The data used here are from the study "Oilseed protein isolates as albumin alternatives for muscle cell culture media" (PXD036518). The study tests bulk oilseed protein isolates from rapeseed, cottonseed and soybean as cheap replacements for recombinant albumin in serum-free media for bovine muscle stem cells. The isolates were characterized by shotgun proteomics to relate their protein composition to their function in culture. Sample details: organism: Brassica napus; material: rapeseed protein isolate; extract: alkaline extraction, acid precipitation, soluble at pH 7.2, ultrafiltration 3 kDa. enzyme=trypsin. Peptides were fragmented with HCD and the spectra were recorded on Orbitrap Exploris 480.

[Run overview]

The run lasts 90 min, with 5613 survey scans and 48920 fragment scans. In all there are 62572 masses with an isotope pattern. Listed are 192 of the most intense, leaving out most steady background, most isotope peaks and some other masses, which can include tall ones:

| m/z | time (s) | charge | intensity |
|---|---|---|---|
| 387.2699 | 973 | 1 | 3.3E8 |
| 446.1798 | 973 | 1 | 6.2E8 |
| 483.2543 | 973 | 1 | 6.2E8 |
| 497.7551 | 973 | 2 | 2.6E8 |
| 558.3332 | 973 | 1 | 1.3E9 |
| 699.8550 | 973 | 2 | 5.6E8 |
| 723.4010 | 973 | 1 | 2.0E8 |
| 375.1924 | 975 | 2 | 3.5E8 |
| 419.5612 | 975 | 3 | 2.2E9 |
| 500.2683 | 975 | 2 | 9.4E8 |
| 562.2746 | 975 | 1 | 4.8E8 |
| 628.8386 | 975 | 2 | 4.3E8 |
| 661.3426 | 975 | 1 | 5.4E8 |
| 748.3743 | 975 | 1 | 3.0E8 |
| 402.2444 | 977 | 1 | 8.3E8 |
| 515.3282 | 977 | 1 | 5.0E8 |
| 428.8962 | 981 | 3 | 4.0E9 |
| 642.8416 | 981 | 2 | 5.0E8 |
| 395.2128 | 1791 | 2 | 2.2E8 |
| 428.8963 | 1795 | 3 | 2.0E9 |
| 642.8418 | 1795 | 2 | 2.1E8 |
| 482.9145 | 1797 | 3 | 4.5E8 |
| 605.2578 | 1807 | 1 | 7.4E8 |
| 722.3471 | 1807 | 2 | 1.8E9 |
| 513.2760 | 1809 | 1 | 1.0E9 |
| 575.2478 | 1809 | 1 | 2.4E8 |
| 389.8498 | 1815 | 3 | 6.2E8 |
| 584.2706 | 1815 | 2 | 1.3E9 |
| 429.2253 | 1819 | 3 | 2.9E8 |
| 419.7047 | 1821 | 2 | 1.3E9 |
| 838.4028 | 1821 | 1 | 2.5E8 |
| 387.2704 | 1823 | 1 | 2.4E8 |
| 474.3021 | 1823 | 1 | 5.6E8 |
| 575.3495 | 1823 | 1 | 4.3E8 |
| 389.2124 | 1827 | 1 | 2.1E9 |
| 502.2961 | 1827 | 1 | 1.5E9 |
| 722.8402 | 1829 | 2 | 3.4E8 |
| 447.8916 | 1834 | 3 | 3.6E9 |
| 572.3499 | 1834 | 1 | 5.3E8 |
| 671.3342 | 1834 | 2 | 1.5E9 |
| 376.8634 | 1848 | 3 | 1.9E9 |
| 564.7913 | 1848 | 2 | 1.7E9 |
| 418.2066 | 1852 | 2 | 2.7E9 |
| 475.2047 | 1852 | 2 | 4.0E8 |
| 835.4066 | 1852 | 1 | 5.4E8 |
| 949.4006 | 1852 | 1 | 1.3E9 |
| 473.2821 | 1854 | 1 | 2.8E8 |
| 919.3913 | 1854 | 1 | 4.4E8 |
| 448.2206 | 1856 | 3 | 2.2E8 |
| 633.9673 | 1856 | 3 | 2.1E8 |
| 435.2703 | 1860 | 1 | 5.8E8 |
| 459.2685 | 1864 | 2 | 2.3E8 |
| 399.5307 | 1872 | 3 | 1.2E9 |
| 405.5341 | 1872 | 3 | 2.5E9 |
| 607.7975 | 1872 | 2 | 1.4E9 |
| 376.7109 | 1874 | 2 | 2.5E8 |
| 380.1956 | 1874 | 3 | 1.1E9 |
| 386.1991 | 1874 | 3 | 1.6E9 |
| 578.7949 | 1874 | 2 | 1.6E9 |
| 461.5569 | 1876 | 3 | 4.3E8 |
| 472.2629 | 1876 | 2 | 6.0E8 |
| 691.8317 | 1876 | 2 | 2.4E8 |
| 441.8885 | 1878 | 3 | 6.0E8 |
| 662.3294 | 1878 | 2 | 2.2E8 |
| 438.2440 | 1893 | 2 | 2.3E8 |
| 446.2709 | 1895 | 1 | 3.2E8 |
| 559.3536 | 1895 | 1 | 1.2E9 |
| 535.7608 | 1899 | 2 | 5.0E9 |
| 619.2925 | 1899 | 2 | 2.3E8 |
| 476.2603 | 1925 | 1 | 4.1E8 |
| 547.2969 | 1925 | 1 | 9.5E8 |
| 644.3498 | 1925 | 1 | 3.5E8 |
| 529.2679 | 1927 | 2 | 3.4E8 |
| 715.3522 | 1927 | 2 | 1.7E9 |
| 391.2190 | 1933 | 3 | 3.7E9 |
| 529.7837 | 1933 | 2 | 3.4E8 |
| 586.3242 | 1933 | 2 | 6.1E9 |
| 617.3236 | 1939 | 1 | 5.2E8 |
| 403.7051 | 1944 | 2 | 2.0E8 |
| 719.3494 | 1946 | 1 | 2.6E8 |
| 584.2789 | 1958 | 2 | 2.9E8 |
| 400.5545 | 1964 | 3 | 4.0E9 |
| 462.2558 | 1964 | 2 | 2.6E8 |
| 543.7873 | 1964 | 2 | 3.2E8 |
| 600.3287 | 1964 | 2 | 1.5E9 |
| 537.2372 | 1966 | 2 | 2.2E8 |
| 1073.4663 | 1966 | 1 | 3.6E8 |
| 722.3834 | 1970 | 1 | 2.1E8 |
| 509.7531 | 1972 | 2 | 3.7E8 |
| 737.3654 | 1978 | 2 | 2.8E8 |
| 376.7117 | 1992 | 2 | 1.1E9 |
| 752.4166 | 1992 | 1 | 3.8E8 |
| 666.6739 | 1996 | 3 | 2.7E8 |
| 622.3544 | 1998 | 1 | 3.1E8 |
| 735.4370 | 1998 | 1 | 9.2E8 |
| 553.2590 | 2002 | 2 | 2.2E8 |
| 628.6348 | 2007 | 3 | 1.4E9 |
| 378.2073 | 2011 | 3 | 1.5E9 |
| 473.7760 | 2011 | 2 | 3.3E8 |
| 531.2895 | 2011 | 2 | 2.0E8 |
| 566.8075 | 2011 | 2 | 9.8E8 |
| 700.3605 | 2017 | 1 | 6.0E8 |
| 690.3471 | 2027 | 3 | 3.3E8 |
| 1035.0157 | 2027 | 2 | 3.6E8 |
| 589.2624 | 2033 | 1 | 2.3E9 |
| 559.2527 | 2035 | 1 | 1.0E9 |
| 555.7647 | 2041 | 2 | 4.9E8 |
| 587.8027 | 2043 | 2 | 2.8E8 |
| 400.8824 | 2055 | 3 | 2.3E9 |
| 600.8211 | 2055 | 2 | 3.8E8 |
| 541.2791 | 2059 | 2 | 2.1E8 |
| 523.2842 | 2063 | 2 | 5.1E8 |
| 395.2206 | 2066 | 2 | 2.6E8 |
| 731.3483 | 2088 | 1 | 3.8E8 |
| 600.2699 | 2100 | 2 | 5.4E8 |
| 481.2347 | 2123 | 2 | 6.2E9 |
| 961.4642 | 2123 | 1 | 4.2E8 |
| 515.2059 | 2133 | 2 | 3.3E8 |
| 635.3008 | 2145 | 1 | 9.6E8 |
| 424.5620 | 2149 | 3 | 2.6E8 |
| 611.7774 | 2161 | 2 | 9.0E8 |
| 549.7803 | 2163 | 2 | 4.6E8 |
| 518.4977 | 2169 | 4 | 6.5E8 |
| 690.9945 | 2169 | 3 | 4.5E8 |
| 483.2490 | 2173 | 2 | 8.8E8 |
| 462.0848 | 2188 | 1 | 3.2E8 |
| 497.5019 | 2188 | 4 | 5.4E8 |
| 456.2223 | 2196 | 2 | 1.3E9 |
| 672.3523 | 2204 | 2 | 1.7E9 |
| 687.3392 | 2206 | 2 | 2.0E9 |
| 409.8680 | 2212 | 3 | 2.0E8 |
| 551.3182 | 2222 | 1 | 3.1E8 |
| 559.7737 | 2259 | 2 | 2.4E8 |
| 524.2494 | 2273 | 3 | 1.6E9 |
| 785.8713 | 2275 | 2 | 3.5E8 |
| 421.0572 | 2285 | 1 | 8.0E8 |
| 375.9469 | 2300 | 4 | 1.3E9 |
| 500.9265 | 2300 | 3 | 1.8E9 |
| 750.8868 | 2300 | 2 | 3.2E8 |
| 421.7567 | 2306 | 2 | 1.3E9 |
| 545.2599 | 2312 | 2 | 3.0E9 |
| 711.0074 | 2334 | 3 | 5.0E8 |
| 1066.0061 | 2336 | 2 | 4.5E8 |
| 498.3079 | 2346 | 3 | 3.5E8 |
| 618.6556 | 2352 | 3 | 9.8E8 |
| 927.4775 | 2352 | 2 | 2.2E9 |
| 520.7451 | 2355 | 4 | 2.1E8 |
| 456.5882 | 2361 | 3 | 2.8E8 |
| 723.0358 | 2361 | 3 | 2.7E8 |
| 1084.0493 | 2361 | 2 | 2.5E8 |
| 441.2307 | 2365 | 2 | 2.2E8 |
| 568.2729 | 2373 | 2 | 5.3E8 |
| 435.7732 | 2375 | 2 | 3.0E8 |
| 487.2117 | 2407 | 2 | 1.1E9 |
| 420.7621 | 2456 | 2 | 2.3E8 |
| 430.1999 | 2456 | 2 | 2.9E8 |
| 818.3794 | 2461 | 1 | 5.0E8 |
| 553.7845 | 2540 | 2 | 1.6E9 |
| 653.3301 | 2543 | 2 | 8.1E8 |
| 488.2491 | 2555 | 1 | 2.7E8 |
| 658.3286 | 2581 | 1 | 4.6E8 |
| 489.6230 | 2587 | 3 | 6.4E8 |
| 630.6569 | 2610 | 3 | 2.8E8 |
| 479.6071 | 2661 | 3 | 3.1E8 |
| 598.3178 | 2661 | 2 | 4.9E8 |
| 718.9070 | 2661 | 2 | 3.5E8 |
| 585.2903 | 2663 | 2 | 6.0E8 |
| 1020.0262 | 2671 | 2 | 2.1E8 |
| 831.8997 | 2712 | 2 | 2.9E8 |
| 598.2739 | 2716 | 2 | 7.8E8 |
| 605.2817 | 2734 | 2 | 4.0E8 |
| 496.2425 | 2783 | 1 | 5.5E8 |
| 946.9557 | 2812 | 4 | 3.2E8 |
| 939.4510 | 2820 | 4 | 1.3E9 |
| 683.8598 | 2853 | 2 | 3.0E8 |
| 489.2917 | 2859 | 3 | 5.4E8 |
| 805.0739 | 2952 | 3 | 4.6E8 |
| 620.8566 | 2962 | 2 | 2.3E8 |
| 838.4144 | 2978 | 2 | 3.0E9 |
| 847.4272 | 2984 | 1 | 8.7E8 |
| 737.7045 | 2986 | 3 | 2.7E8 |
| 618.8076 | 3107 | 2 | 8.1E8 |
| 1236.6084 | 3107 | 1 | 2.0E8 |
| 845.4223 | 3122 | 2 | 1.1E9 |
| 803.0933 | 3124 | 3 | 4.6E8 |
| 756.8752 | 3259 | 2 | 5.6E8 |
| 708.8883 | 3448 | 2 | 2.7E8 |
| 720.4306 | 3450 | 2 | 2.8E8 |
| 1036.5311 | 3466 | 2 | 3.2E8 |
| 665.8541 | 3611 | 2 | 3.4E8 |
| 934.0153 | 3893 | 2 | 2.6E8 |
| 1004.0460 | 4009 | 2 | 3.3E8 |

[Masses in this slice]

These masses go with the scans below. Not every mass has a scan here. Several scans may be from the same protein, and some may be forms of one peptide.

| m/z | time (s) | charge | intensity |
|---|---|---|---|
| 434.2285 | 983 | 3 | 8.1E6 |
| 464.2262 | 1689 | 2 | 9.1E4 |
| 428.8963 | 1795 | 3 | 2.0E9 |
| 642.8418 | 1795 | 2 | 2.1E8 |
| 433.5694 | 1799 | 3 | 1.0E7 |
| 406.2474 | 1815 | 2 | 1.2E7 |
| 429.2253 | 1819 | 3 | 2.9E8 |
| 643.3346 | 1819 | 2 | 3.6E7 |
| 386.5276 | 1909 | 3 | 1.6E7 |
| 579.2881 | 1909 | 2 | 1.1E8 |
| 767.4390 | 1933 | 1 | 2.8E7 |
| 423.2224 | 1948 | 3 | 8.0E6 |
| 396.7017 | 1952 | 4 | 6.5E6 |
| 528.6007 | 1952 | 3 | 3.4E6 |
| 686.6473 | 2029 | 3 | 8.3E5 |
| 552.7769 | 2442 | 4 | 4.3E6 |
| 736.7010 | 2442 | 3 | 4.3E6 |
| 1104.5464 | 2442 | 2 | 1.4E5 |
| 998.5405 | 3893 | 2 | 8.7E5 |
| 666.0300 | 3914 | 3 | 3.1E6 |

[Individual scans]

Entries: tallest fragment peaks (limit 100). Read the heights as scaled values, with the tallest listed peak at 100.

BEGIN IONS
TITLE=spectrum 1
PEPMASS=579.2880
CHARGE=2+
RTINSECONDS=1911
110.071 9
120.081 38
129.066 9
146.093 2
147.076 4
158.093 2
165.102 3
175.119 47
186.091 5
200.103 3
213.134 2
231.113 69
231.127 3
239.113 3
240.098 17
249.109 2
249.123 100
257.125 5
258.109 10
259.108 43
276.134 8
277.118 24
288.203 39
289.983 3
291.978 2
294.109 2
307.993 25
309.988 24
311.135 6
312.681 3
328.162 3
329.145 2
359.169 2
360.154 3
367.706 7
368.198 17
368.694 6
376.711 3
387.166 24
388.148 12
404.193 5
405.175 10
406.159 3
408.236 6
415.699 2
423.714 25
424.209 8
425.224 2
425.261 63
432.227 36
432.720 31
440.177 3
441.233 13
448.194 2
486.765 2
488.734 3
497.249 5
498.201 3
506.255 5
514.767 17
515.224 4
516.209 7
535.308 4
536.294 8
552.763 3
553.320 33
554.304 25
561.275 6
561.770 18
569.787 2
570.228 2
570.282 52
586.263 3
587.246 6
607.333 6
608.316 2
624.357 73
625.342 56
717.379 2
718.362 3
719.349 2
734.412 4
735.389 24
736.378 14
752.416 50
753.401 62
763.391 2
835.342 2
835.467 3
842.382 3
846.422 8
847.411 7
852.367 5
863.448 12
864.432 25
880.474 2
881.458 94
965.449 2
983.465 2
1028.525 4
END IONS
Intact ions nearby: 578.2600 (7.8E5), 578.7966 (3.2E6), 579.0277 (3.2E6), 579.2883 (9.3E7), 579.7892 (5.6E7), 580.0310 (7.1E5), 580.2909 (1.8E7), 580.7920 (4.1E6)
Annotated peaks:
immonium H 110.071
immonium F 120.081
y1-17 158.093
y1 175.119
internal QA 200.103
a2 249.123
internal Q(deam)Q 258.109
b2-18 259.108
b2 277.118
y2 288.203
y5^2 312.681
internal QAQ 328.162
internal Q(deam)QA 329.145
y6-17^2 368.198
y6^2 376.711
b3-18 388.148
internal FQ(deam)Q 405.175
b3 406.159
y3-17 408.236
y3 425.261
y7-17^2 432.720
y7^2 441.233
y8-17^2 506.255
y8^2 514.767
b4-18 516.209
y4-18 535.308
y4-17 536.294
y4 553.320
precursor-18^2 570.282
b5-18 587.246
y5-17 607.333
y5 624.357
y6-17 735.389
y6 752.416
b7-18 852.367
y7-17 864.432
y7 881.458
b8-18 965.449
b8 983.465
y8 1028.525
First choice: EFQ(deam)QAQHLR
Reliability: 0.50
Runners-up: EFQQAQ(deam)HLR - 0.35; EFQQ(deam)AQHLR - 0.10
Positional isomers that this scan does not fully resolve.

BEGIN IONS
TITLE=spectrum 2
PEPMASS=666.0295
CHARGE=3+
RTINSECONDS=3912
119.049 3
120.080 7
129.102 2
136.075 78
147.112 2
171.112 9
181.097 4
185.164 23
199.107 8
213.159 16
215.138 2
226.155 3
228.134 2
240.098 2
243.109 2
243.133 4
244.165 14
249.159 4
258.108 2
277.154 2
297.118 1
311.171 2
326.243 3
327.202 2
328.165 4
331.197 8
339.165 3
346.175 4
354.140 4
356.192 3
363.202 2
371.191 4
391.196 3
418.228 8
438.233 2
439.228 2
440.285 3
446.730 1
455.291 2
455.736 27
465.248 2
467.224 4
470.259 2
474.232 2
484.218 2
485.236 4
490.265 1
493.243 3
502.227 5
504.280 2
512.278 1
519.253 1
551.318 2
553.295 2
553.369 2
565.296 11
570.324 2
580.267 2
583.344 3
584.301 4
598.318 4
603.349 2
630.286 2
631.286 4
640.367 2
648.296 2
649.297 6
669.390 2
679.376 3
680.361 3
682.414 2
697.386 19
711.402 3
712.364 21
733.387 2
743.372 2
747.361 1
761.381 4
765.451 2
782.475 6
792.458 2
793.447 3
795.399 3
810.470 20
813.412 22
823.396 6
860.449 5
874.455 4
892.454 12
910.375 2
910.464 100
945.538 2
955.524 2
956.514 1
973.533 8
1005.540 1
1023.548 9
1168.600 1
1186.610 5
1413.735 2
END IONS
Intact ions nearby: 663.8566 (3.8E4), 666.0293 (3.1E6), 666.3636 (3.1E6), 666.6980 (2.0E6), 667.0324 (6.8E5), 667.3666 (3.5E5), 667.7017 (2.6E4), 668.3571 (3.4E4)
Annotated peaks:
immonium F 120.080
y1-18 129.102
immonium Y 136.075
y1 147.112
internal GL 171.112
internal PT-18 181.097
a2 185.164
internal PT 199.107
b2 213.159
internal IE-28 215.138
y2-18 226.155
internal GGL 228.134
internal EQ-18 240.098
internal QGG 243.109
internal IE 243.133
y2 244.165
internal LY-28 249.159
internal EQ 258.108
internal LY 277.154
b3 326.243
internal PTF-18 328.165
y3 331.197
internal PTF 346.175
internal QGGL 356.192
internal IEQ 371.191
internal GGLY 391.196
y4 418.228
y8-18^2 446.730
y8^2 455.736
internal VIEQ 470.259
internal PTFF 493.243
y9^2 512.278
y5 565.296
b5 583.344
b6 640.367
a7 669.390
b7-18 679.376
b7-17 680.361
b7 697.386
y6 712.364
a8 782.475
b8-18 792.458
b8-17 793.447
y7-18 795.399
b8 810.470
y7 813.412
y8 910.464
a9 945.538
b9-18 955.524
b9-17 956.514
b9 973.533
y9-18 1005.540
y9 1023.548
y10-18 1168.600
y10 1186.610
y13 1413.735
First choice: LVIEQGGLYLPTFFSSPK
Reliability: 0.50
Runners-up: VIIEQGGLYLPTFFSSPK - 0.35

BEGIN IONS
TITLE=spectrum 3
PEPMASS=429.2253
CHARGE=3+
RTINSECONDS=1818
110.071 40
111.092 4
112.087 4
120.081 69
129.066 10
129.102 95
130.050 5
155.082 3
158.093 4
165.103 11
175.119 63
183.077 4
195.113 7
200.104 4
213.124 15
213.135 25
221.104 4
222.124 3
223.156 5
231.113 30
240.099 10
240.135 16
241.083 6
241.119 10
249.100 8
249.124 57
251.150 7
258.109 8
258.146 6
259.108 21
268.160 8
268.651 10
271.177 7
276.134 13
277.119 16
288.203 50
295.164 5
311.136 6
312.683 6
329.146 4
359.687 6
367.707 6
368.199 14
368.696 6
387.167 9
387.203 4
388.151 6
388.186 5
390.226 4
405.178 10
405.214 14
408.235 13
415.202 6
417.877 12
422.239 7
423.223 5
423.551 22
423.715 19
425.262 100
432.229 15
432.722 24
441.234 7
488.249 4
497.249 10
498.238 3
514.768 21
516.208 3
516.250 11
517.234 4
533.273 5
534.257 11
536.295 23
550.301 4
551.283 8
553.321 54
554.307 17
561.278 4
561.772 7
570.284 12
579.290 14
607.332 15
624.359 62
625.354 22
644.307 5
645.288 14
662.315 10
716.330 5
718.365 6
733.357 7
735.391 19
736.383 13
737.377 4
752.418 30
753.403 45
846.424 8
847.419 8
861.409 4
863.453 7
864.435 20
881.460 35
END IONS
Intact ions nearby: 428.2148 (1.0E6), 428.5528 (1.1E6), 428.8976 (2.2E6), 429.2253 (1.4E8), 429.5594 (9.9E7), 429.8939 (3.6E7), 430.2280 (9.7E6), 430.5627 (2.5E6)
Annotated peaks:
immonium H 110.071
immonium R-17 112.087
immonium F 120.081
y1-17 158.093
y1 175.119
internal QA 200.104
y3^2 213.135
internal HL-28 223.156
b2-18 240.135
b2-17 241.119
internal EF-28 249.124
internal HL 251.150
internal Q(deam)Q 258.109
b2 258.146
internal EF-18 259.108
y4-17^2 268.651
y2-17 271.177
internal EF 277.119
y2 288.203
y5^2 312.683
internal Q(deam)QA 329.146
y6-17^2 368.199
b3-18 387.203
b3-17 388.186
internal FQ(deam)Q 405.178
b3 405.214
y3-17 408.235
precursor-18^3 423.223
precursor-17^3 423.551
y3 425.262
y7-17^2 432.722
y7^2 441.234
y8^2 514.768
b4-18 516.250
b4-17 517.234
b4 534.257
y4-17 536.295
y4 553.321
y9-18^2 570.284
y9^2 579.290
y5-17 607.332
y5 624.359
b5-18 644.307
b5-17 645.288
b5 662.315
b6-17 716.330
b6 733.357
y6-17 735.391
y6 752.418
b7 861.409
y7-17 864.435
y7 881.460
First choice: KEFQ(deam)QAQHLR
Reliability: 0.60
Runners-up: KEFQQ(deam)AQHLR - 0.35
Positional isomers that this scan does not fully resolve.

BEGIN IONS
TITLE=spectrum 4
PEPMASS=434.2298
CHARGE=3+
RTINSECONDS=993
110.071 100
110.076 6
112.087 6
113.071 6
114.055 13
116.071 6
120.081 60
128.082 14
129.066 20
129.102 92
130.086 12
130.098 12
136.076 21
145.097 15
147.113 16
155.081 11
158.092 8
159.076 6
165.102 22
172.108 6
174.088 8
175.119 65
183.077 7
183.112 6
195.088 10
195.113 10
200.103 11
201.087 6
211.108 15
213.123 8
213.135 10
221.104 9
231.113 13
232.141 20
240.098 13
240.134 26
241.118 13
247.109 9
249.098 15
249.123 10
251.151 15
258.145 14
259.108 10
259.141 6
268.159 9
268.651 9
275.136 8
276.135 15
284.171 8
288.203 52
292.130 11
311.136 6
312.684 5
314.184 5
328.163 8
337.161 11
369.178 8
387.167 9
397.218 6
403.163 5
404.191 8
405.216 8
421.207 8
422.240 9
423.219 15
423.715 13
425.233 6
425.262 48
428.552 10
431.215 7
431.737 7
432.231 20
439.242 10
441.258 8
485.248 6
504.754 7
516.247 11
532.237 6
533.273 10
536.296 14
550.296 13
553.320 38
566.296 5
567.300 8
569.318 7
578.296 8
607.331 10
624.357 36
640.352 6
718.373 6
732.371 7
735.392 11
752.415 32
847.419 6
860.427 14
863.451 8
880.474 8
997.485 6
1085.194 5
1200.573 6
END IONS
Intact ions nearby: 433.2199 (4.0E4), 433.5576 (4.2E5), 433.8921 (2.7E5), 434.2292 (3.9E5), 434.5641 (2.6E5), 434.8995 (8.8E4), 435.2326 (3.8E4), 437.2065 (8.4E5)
Annotated peaks: nothing assigned
First choice: not identified

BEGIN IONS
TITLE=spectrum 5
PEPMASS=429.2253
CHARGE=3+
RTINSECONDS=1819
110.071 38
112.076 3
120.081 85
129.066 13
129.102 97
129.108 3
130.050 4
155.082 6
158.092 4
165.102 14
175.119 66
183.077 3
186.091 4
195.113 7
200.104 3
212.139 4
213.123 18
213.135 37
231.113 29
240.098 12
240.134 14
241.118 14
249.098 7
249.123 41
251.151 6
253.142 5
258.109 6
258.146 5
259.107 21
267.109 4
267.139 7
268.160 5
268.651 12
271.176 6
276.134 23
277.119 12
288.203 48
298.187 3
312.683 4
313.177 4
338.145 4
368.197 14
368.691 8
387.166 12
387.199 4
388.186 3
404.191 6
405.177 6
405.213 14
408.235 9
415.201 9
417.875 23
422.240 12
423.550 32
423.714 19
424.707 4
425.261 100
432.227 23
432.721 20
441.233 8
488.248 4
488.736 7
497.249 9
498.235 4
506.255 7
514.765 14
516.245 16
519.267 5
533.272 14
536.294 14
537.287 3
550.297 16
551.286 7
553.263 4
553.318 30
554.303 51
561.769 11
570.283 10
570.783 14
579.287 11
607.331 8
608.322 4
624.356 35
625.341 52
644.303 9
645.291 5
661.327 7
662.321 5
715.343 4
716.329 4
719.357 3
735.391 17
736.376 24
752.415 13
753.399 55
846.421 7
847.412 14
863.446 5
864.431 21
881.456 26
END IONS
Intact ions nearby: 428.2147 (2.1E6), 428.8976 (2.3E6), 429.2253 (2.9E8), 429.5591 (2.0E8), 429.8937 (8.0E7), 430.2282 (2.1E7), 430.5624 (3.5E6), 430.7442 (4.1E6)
Annotated peaks:
immonium H 110.071
immonium F 120.081
y1-17 158.092
y1 175.119
internal QA 200.104
y3^2 213.135
b2-18 240.134
b2-17 241.118
internal EF-28 249.123
internal HL 251.151
b2 258.146
internal EF-18 259.107
internal Q(deam)H 267.109
b4^2 267.139
y2-17 271.176
internal FQ 276.134
internal EF 277.119
y2 288.203
y5^2 313.177
internal AQ(deam)H 338.145
y6-17^2 368.691
internal EFQ-18 387.166
b3-18 387.199
b3-17 388.186
internal FQQ 404.191
internal EFQ 405.177
b3 405.213
y3-17 408.235
precursor-17^3 423.550
y3 425.261
y7-17^2 432.721
y7^2 441.233
y8-17^2 506.255
y8^2 514.765
b4-17 516.245
b4 533.272
y4-18 536.294
y4 554.303
y9-18^2 570.283
y9-18^2 iso1 570.783
y9^2 579.287
y5 625.341
b5-17 644.303
b5 661.327
b6-17 715.343
y6-17 736.376
y6 753.399
y7-17 864.431
y7 881.456
First choice: KEFQQAQ(deam)HLR
Reliability: 0.50
Runners-up: KEFQQ(deam)AQHLR - 0.45
Positional isomers that this scan does not fully resolve.

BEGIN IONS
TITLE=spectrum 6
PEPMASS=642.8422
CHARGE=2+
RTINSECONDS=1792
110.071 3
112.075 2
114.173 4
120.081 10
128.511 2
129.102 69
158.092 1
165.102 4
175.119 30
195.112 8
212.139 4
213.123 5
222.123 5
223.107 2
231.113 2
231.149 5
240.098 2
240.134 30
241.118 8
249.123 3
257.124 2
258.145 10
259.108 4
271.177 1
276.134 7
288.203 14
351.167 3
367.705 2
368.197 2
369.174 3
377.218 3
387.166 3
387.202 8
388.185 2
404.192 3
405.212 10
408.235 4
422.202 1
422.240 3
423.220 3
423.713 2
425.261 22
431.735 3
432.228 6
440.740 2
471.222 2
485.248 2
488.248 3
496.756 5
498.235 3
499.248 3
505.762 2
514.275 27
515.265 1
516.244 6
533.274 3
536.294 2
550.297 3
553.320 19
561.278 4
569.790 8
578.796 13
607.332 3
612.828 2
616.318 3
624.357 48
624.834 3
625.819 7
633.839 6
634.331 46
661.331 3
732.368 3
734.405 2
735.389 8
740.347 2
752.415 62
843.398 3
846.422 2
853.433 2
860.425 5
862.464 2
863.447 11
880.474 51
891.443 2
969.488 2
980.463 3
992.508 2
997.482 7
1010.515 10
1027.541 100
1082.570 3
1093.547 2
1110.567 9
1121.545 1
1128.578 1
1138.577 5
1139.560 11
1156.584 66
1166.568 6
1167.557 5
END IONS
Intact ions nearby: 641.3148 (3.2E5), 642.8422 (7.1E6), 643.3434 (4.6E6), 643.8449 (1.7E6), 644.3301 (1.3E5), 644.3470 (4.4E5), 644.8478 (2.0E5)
Annotated peaks:
immonium H 110.071
immonium F 120.081
y1-17 158.092
y1 175.119
b2-18 240.134
b2-17 241.118
internal QQ 257.124
b2 258.145
y2-17 271.177
internal FQ 276.134
y2 288.203
y6-17^2 368.197
a3 377.218
b3-18 387.202
b3-17 388.185
internal FQQ 404.192
b3 405.212
y3-17 408.235
b7-17^2 422.202
y3 425.261
y7-17^2 432.228
y7^2 440.740
b8^2 499.248
y8-17^2 505.762
y8^2 514.275
b4-18 515.265
b4-17 516.244
b4 533.274
y4-17 536.294
y4 553.320
y9-18^2 569.790
y9^2 578.796
y5-17 607.332
y5 624.357
precursor-18^2 633.839
precursor-17^2 634.331
b5 661.331
b6 732.368
y6-17 735.389
y6 752.415
b7-17 843.398
b7 860.425
y7-17 863.447
y7 880.474
a8 969.488
b8-17 980.463
b8 997.482
y8-17 1010.515
y8 1027.541
a9 1082.570
b9-17 1093.547
b9 1110.567
y9-18 1138.577
y9-17 1139.560
y9 1156.584
First choice: KEFQQAQHLR
Reliability: 0.99

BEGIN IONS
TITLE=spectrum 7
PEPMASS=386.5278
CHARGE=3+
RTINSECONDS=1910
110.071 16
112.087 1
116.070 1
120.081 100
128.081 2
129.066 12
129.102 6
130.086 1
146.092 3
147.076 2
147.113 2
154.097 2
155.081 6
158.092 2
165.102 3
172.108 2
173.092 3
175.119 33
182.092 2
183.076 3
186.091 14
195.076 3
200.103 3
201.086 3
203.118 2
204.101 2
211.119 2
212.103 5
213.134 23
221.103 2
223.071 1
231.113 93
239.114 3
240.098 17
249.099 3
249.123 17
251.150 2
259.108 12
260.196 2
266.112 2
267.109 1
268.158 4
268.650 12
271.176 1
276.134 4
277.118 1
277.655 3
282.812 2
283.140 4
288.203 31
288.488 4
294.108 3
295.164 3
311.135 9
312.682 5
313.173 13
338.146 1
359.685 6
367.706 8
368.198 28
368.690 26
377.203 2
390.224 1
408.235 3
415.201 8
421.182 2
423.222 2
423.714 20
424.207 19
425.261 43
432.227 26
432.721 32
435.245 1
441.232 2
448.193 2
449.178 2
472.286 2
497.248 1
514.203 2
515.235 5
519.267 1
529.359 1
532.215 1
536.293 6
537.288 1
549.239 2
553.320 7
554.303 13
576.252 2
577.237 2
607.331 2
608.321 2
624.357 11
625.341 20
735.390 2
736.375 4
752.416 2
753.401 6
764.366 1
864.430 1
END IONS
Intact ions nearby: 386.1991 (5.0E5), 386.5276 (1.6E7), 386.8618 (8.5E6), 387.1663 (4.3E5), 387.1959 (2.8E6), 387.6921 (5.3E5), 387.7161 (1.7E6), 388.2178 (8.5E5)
Against scan 6, this peptide measures about 127.11 Da lighter. The peaks in common include scan 6's y1, y2 and y3.
Annotated peaks:
immonium H 110.071
immonium R-17 112.087
immonium F 120.081
y1-17 158.092
internal QA-28 172.108
internal AQ(deam)-28 173.092
y1 175.119
internal QA 200.103
internal AQ(deam) 201.086
y3^2 213.134
internal Q(deam)H-28 239.114
a2 249.123
internal HL 251.150
b2-18 259.108
internal Q(deam)H 267.109
y2-17 271.176
internal FQ 276.134
b2 277.118
y4^2 277.655
y2 288.203
y5^2 313.173
internal AQ(deam)H 338.146
y6-17^2 368.690
y6^2 377.203
y3-17 408.235
y3 425.261
y7-17^2 432.721
y7^2 441.232
y4-18 536.293
y4 554.303
y5 625.341
y6-17 736.375
y6 753.401
y7-17 864.430
First choice: EFQQAQ(deam)HLR
Reliability: 0.95

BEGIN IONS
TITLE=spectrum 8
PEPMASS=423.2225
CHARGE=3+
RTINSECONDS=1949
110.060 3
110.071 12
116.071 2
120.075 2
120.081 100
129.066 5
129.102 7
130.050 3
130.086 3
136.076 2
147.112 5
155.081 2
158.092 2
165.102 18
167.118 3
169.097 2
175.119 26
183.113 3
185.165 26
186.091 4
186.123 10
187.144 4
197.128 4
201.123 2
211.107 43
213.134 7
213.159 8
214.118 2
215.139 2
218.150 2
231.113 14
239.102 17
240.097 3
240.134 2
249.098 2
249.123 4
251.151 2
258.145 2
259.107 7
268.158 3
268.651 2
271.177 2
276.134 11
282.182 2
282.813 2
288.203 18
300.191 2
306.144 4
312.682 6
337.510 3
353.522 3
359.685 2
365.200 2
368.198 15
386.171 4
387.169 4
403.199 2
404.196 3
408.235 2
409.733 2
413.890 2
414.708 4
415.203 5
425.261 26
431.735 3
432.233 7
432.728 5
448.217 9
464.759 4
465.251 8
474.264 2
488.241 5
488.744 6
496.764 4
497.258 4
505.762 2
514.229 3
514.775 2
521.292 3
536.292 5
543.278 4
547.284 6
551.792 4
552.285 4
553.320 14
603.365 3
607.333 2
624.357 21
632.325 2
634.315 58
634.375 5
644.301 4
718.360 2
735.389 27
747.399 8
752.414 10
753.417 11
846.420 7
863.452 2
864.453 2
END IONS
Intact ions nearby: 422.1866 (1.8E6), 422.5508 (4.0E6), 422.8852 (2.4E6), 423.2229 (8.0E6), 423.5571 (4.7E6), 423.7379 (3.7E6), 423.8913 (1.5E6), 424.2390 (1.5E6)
Compared with scan 6, the neutral mass is about 17.02 Da lighter. Recurring here: scan 6's b2, y1, y2, y3, y4 and y5. Moved by the same mass, divided by the ion's charge: scan 6's b5 to 644.301, y6 to 735.389, y7 to 863.452, y8^2 to 505.762.
Annotated peaks:
immonium H 110.071
immonium F 120.081
y1-17 158.092
y1 175.119
y3^2 213.134
internal QQ(-nh3) 240.097
b2-18 240.134
internal HL 251.151
b2 258.145
y4-17^2 268.651
y2-17 271.177
internal FQ 276.134
y2 288.203
y5^2 312.682
y8^3 337.510
y6-17^2 359.685
y6^2 368.198
internal FQQ(-nh3) 387.169
y3-17 408.235
y3 425.261
y8^2 505.762
y4-17 536.292
y4 553.320
y5-17 607.333
y5 624.357
b5 644.301
y6-17 718.360
y6 735.389
y7-17 846.420
y7 863.452
First choice: KEFQQ(-nh3)AQHLR
Reliability: 0.60
Runners-up: KEFQ(-nh3)QAQHLR - 0.15
Positional isomers that this scan does not fully resolve.

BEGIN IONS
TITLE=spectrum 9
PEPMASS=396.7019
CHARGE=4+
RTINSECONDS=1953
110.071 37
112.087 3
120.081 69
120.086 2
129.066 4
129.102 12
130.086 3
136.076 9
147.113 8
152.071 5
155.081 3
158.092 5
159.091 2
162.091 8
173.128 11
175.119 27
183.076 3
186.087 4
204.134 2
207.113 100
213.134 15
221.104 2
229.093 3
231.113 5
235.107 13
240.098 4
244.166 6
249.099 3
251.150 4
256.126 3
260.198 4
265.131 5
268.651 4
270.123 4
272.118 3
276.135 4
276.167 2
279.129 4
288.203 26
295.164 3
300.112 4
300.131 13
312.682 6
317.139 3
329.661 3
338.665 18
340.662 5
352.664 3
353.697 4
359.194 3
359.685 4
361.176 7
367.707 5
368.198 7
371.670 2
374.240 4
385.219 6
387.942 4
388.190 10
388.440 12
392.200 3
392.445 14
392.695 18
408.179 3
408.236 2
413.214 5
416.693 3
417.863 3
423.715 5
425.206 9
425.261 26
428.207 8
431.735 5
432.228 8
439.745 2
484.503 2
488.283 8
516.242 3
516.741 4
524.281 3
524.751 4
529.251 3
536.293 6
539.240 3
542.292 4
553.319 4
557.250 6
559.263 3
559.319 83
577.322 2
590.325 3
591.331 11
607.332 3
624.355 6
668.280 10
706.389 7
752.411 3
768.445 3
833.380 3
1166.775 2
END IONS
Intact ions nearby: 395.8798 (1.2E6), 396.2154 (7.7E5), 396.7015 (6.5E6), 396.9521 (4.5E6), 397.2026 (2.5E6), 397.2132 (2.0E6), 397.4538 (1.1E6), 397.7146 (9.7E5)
Against scan 6, this peptide measures about 299.11 Da heavier. Shared peaks include scan 6's y1, y2, y3, y4, y5 and y6. Moved by the same mass: that scan's b2 to 557.250 (b4 here).
Annotated peaks:
immonium H 110.071
immonium R-17 112.087
immonium F 120.081
y1-17 158.092
y1 175.119
y3^2 213.134
y4-17^2 268.651
b4-18^2 270.123
a2 272.118
b4^2 279.129
y2 288.203
b2 300.112
y5^2 312.682
b5^2 352.664
y6-17^2 368.198
precursor-18^4 392.200
precursor-17^4 392.445
precursor-17^4 iso1 392.695
b6-17^2 408.179
y3-17 408.236
b6^2 416.693
y3 425.261
b3 428.207
y7-17^2 432.228
b8^2 516.242
a4 529.251
y4-17 536.293
b4-18 539.240
y4 553.319
b4 557.250
y5-17 607.332
y5 624.355
y6 752.411
First choice: C(pyrocam)RKEFQQAQHLR
Reliability: 0.75

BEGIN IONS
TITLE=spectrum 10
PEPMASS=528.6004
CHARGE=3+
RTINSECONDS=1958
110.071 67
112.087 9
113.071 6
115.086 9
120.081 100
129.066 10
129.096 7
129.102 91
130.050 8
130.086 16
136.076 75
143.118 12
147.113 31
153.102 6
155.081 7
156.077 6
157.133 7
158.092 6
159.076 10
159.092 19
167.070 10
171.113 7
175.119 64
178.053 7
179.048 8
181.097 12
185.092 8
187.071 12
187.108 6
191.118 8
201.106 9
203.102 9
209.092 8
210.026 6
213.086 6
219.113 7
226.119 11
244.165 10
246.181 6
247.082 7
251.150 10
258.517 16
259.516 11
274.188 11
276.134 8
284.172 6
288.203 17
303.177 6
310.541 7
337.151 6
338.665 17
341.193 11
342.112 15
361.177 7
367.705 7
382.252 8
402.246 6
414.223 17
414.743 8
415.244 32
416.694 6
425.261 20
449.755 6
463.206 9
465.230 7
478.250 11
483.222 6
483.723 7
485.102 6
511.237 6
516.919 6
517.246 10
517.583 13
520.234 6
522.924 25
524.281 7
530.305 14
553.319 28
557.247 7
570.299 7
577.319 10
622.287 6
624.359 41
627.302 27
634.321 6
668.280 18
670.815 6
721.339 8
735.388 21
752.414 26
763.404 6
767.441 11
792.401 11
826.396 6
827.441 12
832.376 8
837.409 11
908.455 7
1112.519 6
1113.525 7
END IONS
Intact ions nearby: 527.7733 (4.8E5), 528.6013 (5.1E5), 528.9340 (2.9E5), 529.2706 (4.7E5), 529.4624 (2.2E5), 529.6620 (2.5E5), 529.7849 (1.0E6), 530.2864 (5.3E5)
Compared with scan 6, this peptide measures about 299.11 Da heavier. Shared peaks include that scan's y1, y2, y3, y4, y5 and y6. Shifted by that mass: scan 6's b4 to 832.376 (b6 here).
Annotated peaks:
immonium H 110.071
immonium R-17 112.087
immonium F 120.081
y1-17 158.092
y1 175.119
y2 288.203
b5^2 361.177
b6^2 416.694
y3 425.261
precursor-17^3 522.924
y4 553.319
b4-17 557.247
y5 624.359
y10^2 634.321
b5 721.339
y6-17 735.388
y6 752.414
precursor^2 792.401
b6 832.376
First choice: C(cam)RKEFQ(-nh3)QAQHLR
Reliability: 0.90

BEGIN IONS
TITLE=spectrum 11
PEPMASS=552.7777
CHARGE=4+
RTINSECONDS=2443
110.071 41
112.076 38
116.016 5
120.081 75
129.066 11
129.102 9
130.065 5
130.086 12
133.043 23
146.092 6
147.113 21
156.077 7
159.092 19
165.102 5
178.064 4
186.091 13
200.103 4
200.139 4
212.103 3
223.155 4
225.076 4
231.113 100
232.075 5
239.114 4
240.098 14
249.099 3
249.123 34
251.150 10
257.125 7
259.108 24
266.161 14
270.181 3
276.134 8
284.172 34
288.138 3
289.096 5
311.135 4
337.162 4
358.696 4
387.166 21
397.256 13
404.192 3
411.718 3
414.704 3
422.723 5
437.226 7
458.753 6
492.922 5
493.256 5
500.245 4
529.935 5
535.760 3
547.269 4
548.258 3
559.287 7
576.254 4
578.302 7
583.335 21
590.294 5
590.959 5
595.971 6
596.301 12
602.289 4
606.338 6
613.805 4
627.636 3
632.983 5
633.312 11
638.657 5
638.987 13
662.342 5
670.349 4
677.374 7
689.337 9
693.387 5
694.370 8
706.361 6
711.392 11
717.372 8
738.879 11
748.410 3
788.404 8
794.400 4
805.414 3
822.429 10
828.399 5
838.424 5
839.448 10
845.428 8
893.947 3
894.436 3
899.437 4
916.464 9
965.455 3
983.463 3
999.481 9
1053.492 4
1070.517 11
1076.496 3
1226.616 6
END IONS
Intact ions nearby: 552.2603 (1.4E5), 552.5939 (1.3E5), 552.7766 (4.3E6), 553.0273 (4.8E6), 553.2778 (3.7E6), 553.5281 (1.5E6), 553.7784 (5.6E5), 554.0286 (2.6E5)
Annotated peaks:
immonium H 110.071
immonium F 120.081
y1-18 129.102
y1-17 130.086
immonium C(cam) 133.043
y1 147.113
immonium W 159.092
internal QA 200.103
internal HL-28 223.155
internal AC(cam) 232.075
a2 249.123
internal HL 251.150
internal QQ 257.125
b2-18 259.108
y2-18 266.161
internal FQ 276.134
y2 284.172
internal C(cam)Q 289.096
internal AQH 337.162
b3-18 387.166
y3 397.256
internal FQQ 404.192
y6-17^2 411.718
internal WLH 437.226
y11^3 492.922
y11^3 iso1 493.256
y7^2 500.245
y8^2 535.760
y13^3 559.287
y4 583.335
b10-18^2 596.301
y9^2 613.805
y10^2 670.349
y5-17 694.370
y5 711.392
y11^2 738.879
y12-17^2 794.400
y6-17 822.429
y13^2 838.424
y6 839.448
y14-17^2 893.947
b8-17 965.455
y7 999.481
y8-17 1053.492
y8 1070.517
y9 1226.616
First choice: EFQQAQHLRAC(cam)QQWLHK
Reliability: 0.99

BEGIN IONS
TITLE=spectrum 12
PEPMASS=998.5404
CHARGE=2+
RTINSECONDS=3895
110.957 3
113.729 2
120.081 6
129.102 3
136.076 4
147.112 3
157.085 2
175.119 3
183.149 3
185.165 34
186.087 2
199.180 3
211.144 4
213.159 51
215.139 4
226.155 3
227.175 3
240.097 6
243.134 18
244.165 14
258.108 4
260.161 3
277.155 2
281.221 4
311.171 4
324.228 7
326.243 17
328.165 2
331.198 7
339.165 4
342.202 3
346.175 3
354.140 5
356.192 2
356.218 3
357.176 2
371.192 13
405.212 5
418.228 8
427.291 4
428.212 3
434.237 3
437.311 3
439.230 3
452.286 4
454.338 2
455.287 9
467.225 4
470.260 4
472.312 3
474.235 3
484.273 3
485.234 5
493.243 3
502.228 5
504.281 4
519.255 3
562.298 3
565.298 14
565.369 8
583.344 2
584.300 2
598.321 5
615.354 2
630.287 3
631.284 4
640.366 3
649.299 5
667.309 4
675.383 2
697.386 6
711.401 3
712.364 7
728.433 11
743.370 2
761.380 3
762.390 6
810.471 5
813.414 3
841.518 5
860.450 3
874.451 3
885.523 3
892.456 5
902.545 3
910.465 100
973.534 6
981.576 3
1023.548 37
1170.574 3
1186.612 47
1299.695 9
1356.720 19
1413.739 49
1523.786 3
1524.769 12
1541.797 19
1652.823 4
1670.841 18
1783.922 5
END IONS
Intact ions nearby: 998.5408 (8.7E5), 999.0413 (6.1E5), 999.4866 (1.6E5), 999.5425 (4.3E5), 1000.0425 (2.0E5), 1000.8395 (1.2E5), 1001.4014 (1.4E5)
Annotated peaks:
immonium F 120.081
y1-18 129.102
immonium Y 136.076
y1 147.112
internal LP-28 183.149
a2 185.165
internal QG 186.087
internal II-28 199.180
internal LP 211.144
b2 213.159
internal IE-28 215.139
y2-18 226.155
internal II 227.175
internal EQ-18 240.097
internal IE 243.134
y2 244.165
internal EQ 258.108
internal LY 277.155
b3 326.243
internal PTF-18 328.165
y3 331.198
internal PTF 346.175
internal QGGL 356.192
internal IIE 356.218
internal IEQ 371.192
y4 418.228
a4 427.291
internal IEQG 428.212
b4 455.287
internal IIEQ 484.273
internal PTFF 493.243
y5 565.298
b5 583.344
b6 640.366
internal PTFFSS 667.309
b7 697.386
y6 712.364
y14-18^2 762.390
b8 810.471
y7 813.414
y8 910.465
b9 973.534
y9 1023.548
y10 1186.612
y11 1299.695
y12 1356.720
y13 1413.739
y14-18 1523.786
y14-17 1524.769
y14 1541.797
y15-18 1652.823
y15 1670.841
y16 1783.922
First choice: VIIEQGGLYLPTFFSSPK
Reliability: 0.50
Runners-up: LVIEQGGLYLPTFFSSPK - 0.40

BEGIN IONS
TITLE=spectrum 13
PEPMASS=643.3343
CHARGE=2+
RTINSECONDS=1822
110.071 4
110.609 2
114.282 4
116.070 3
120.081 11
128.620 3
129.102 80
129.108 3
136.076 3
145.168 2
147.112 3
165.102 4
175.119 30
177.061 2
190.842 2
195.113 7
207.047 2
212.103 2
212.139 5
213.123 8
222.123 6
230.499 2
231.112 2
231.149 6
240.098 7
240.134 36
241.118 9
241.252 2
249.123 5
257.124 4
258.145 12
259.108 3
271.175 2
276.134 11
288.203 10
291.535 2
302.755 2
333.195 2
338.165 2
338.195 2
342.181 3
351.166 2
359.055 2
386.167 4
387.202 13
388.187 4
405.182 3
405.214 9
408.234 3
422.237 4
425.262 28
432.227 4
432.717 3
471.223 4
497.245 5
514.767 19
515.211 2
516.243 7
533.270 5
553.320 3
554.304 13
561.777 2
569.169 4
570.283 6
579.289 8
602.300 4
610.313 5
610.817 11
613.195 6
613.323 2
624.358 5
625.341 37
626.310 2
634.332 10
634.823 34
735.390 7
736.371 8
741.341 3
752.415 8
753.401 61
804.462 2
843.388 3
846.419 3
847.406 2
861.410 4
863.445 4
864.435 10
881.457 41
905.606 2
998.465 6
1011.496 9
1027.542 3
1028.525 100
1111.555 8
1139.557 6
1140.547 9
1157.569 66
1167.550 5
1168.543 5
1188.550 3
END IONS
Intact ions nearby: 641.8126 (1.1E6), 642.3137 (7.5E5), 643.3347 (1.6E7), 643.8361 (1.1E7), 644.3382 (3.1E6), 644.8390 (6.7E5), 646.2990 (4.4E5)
Compared with scan 6, the neutral mass is about 0.98 Da heavier. Recurring here: that scan's b2, b3, b4, y1, y2 and y3. Moved by the same mass: that scan's b7 to 861.410, b8 to 998.465, b9 to 1111.555, y4 to 554.304, y5 to 625.341.
Annotated peaks:
immonium H 110.071
immonium F 120.081
y1 175.119
b2-18 240.134
b2-17 241.118
internal QQ 257.124
b2 258.145
y2-17 271.175
internal FQ 276.134
y2 288.203
b3-18 387.202
b3-17 388.187
b3 405.214
y3-17 408.234
y3 425.262
y7-17^2 432.717
y8^2 514.767
b4-17 516.243
b4 533.270
y4 554.304
y9-18^2 570.283
y9^2 579.289
y5 625.341
precursor-18^2 634.332
precursor-17^2 634.823
y6-17 736.371
y6 753.401
b7 861.410
y7-17 864.435
y7 881.457
b8 998.465
y8-17 1011.496
y8 1028.525
b9 1111.555
y9-18 1139.557
y9-17 1140.547
y9 1157.569
First choice: KEFQQAQ(deam)HLR
Reliability: 0.95

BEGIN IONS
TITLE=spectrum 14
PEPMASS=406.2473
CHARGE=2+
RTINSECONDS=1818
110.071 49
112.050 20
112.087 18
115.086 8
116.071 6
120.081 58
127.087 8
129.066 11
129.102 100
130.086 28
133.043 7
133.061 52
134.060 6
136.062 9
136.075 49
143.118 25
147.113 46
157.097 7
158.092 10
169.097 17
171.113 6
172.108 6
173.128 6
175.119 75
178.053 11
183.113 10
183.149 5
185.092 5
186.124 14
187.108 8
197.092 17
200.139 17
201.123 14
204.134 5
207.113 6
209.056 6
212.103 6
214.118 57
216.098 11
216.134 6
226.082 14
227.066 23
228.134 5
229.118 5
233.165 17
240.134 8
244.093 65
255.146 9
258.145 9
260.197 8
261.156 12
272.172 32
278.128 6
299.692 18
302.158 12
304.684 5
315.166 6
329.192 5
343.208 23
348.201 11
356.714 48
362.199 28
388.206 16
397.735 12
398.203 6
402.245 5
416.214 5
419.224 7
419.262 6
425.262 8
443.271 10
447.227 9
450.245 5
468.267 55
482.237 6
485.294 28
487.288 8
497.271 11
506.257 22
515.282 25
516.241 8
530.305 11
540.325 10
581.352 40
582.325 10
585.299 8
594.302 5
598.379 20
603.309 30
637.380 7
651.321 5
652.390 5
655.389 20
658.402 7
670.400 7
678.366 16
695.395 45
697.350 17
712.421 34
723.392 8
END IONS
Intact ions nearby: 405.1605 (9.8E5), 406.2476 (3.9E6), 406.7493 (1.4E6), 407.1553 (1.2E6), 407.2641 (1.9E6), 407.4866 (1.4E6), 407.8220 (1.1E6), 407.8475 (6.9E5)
Annotated peaks:
immonium R-17 112.087
y1-17 158.092
y1 175.119
a2 186.124
b2-17 197.092
b2 214.118
y2-17 255.146
y2 272.172
y5^2 299.692
y6-17^2 348.201
y6^2 356.714
precursor-17^2 397.735
y4-17 468.267
y4 485.294
b5 540.325
y5-17 581.352
y5 598.379
b6 637.380
y6-17 695.395
y6 712.421
First choice: VNIGRPR
Reliability: 0.70

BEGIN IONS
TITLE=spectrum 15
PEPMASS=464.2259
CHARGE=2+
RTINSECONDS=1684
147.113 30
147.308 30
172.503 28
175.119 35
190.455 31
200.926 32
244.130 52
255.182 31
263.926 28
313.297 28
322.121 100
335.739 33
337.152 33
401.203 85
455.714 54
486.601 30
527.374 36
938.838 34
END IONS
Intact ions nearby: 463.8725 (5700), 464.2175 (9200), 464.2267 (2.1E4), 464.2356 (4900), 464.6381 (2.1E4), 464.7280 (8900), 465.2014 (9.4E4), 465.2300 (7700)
Annotated peaks: nothing assigned
First choice: no confident match

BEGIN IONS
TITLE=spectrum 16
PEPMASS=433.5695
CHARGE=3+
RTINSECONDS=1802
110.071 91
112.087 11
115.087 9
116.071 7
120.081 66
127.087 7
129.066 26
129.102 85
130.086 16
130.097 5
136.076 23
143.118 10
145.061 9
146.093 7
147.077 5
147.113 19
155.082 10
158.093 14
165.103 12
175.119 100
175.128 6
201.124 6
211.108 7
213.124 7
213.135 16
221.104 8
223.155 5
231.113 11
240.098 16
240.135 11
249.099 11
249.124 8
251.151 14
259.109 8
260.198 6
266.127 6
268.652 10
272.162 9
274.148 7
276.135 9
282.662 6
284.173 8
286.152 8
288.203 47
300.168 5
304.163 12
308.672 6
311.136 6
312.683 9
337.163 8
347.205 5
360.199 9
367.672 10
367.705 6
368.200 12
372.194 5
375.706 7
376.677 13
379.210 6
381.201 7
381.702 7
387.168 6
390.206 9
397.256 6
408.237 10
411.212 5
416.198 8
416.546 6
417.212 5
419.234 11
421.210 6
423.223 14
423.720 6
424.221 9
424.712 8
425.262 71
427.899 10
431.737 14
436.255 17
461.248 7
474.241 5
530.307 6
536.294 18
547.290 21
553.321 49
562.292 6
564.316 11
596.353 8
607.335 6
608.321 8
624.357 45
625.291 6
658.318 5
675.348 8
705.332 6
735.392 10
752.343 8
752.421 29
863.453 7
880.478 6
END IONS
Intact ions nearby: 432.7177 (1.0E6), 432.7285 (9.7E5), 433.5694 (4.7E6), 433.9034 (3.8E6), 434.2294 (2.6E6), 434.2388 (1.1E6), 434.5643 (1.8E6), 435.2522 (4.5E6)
Against scan 6, this peptide measures about 14.02 Da heavier. Shared peaks include that scan's y1, y2, y3, y4, y5, y6 and y7. Shifted by that mass: that scan's b2 to 272.162, b3 to 419.234, b4 to 547.290, b5 to 675.348.
Annotated peaks:
immonium H 110.071
immonium R-17 112.087
immonium F 120.081
y1-17 158.093
y1 175.119
y3^2 213.135
internal HL-28 223.155
internal HL 251.151
internal QH 266.127
y4-17^2 268.652
b2 272.162
b4^2 274.148
internal FQ 276.135
y2 288.203
y5^2 312.683
internal AQH 337.163
y6-17^2 368.200
internal QHL 379.210
y3-17 408.237
b3 419.234
y3 425.262
precursor-17^3 427.899
y4-17 536.294
b4 547.290
y4 553.321
y5-17 607.335
y5 624.357
b5-17 658.318
b5 675.348
y6-17 735.392
y6 752.421
y7-17 863.453
y7 880.478
First choice: KE(me)FQQAQHLR
Reliability: 0.80
Runners-up: K(me)EFQQAQHLR - 0.05
Positional isomers that this scan does not fully resolve.

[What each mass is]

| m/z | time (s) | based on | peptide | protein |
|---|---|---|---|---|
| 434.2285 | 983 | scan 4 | no label | - |
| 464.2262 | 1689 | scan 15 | no label | - |
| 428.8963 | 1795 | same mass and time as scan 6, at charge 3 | KEFQQAQHLR | Napin-3 (P80208) |
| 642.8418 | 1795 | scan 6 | KEFQQAQHLR | Napin-3 (P80208) |
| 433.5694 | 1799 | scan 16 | KE(me)FQQAQHLR (site uncertain) | Napin-3 (P80208) |
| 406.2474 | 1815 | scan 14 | VNIGRPR (uncertain) | Low-temperature-induced 65 kDa protein (A0ABQ8DSM5), if the peptide is right |
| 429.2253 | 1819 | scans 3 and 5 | KEFQ(deam)QAQHLR (site uncertain) | Napin-3 (P80208) |
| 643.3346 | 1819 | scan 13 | KEFQQAQ(deam)HLR | Napin-3 (P80208) |
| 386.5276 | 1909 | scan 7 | EFQQAQ(deam)HLR | Napin-3 (P80208) |
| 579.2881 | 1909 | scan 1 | EFQ(deam)QAQHLR (site uncertain) | Napin-3 (P80208) |
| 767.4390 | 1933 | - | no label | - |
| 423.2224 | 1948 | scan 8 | KEFQQ(-nh3)AQHLR (uncertain) | Napin-3 (P80208), if the peptide is right |
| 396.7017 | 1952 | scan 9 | C(pyrocam)RKEFQQAQHLR (uncertain) | Napin-3 (P80208), if the peptide is right |
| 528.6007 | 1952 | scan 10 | C(cam)RKEFQ(-nh3)QAQHLR | Napin-3 (P80208) |
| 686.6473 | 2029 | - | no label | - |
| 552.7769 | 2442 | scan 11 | EFQQAQHLRAC(cam)QQWLHK | Napin-3 (P80208) |
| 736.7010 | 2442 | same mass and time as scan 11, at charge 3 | EFQQAQHLRAC(cam)QQWLHK | Napin-3 (P80208) |
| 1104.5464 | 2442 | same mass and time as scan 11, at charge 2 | EFQQAQHLRAC(cam)QQWLHK | Napin-3 (P80208) |
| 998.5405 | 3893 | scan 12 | VIIEQGGLYLPTFFSSPK (uncertain) | - |
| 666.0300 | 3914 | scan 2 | LVIEQGGLYLPTFFSSPK (uncertain) | - |

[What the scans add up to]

- Scans 1, 3, 5, 6, 7, 10, 11, 13 and 16: 4 peptides of Napin-3 (P80208). These scans cover residues 10-29 of its 125 residues. Scans 8 and 9 may belong here too.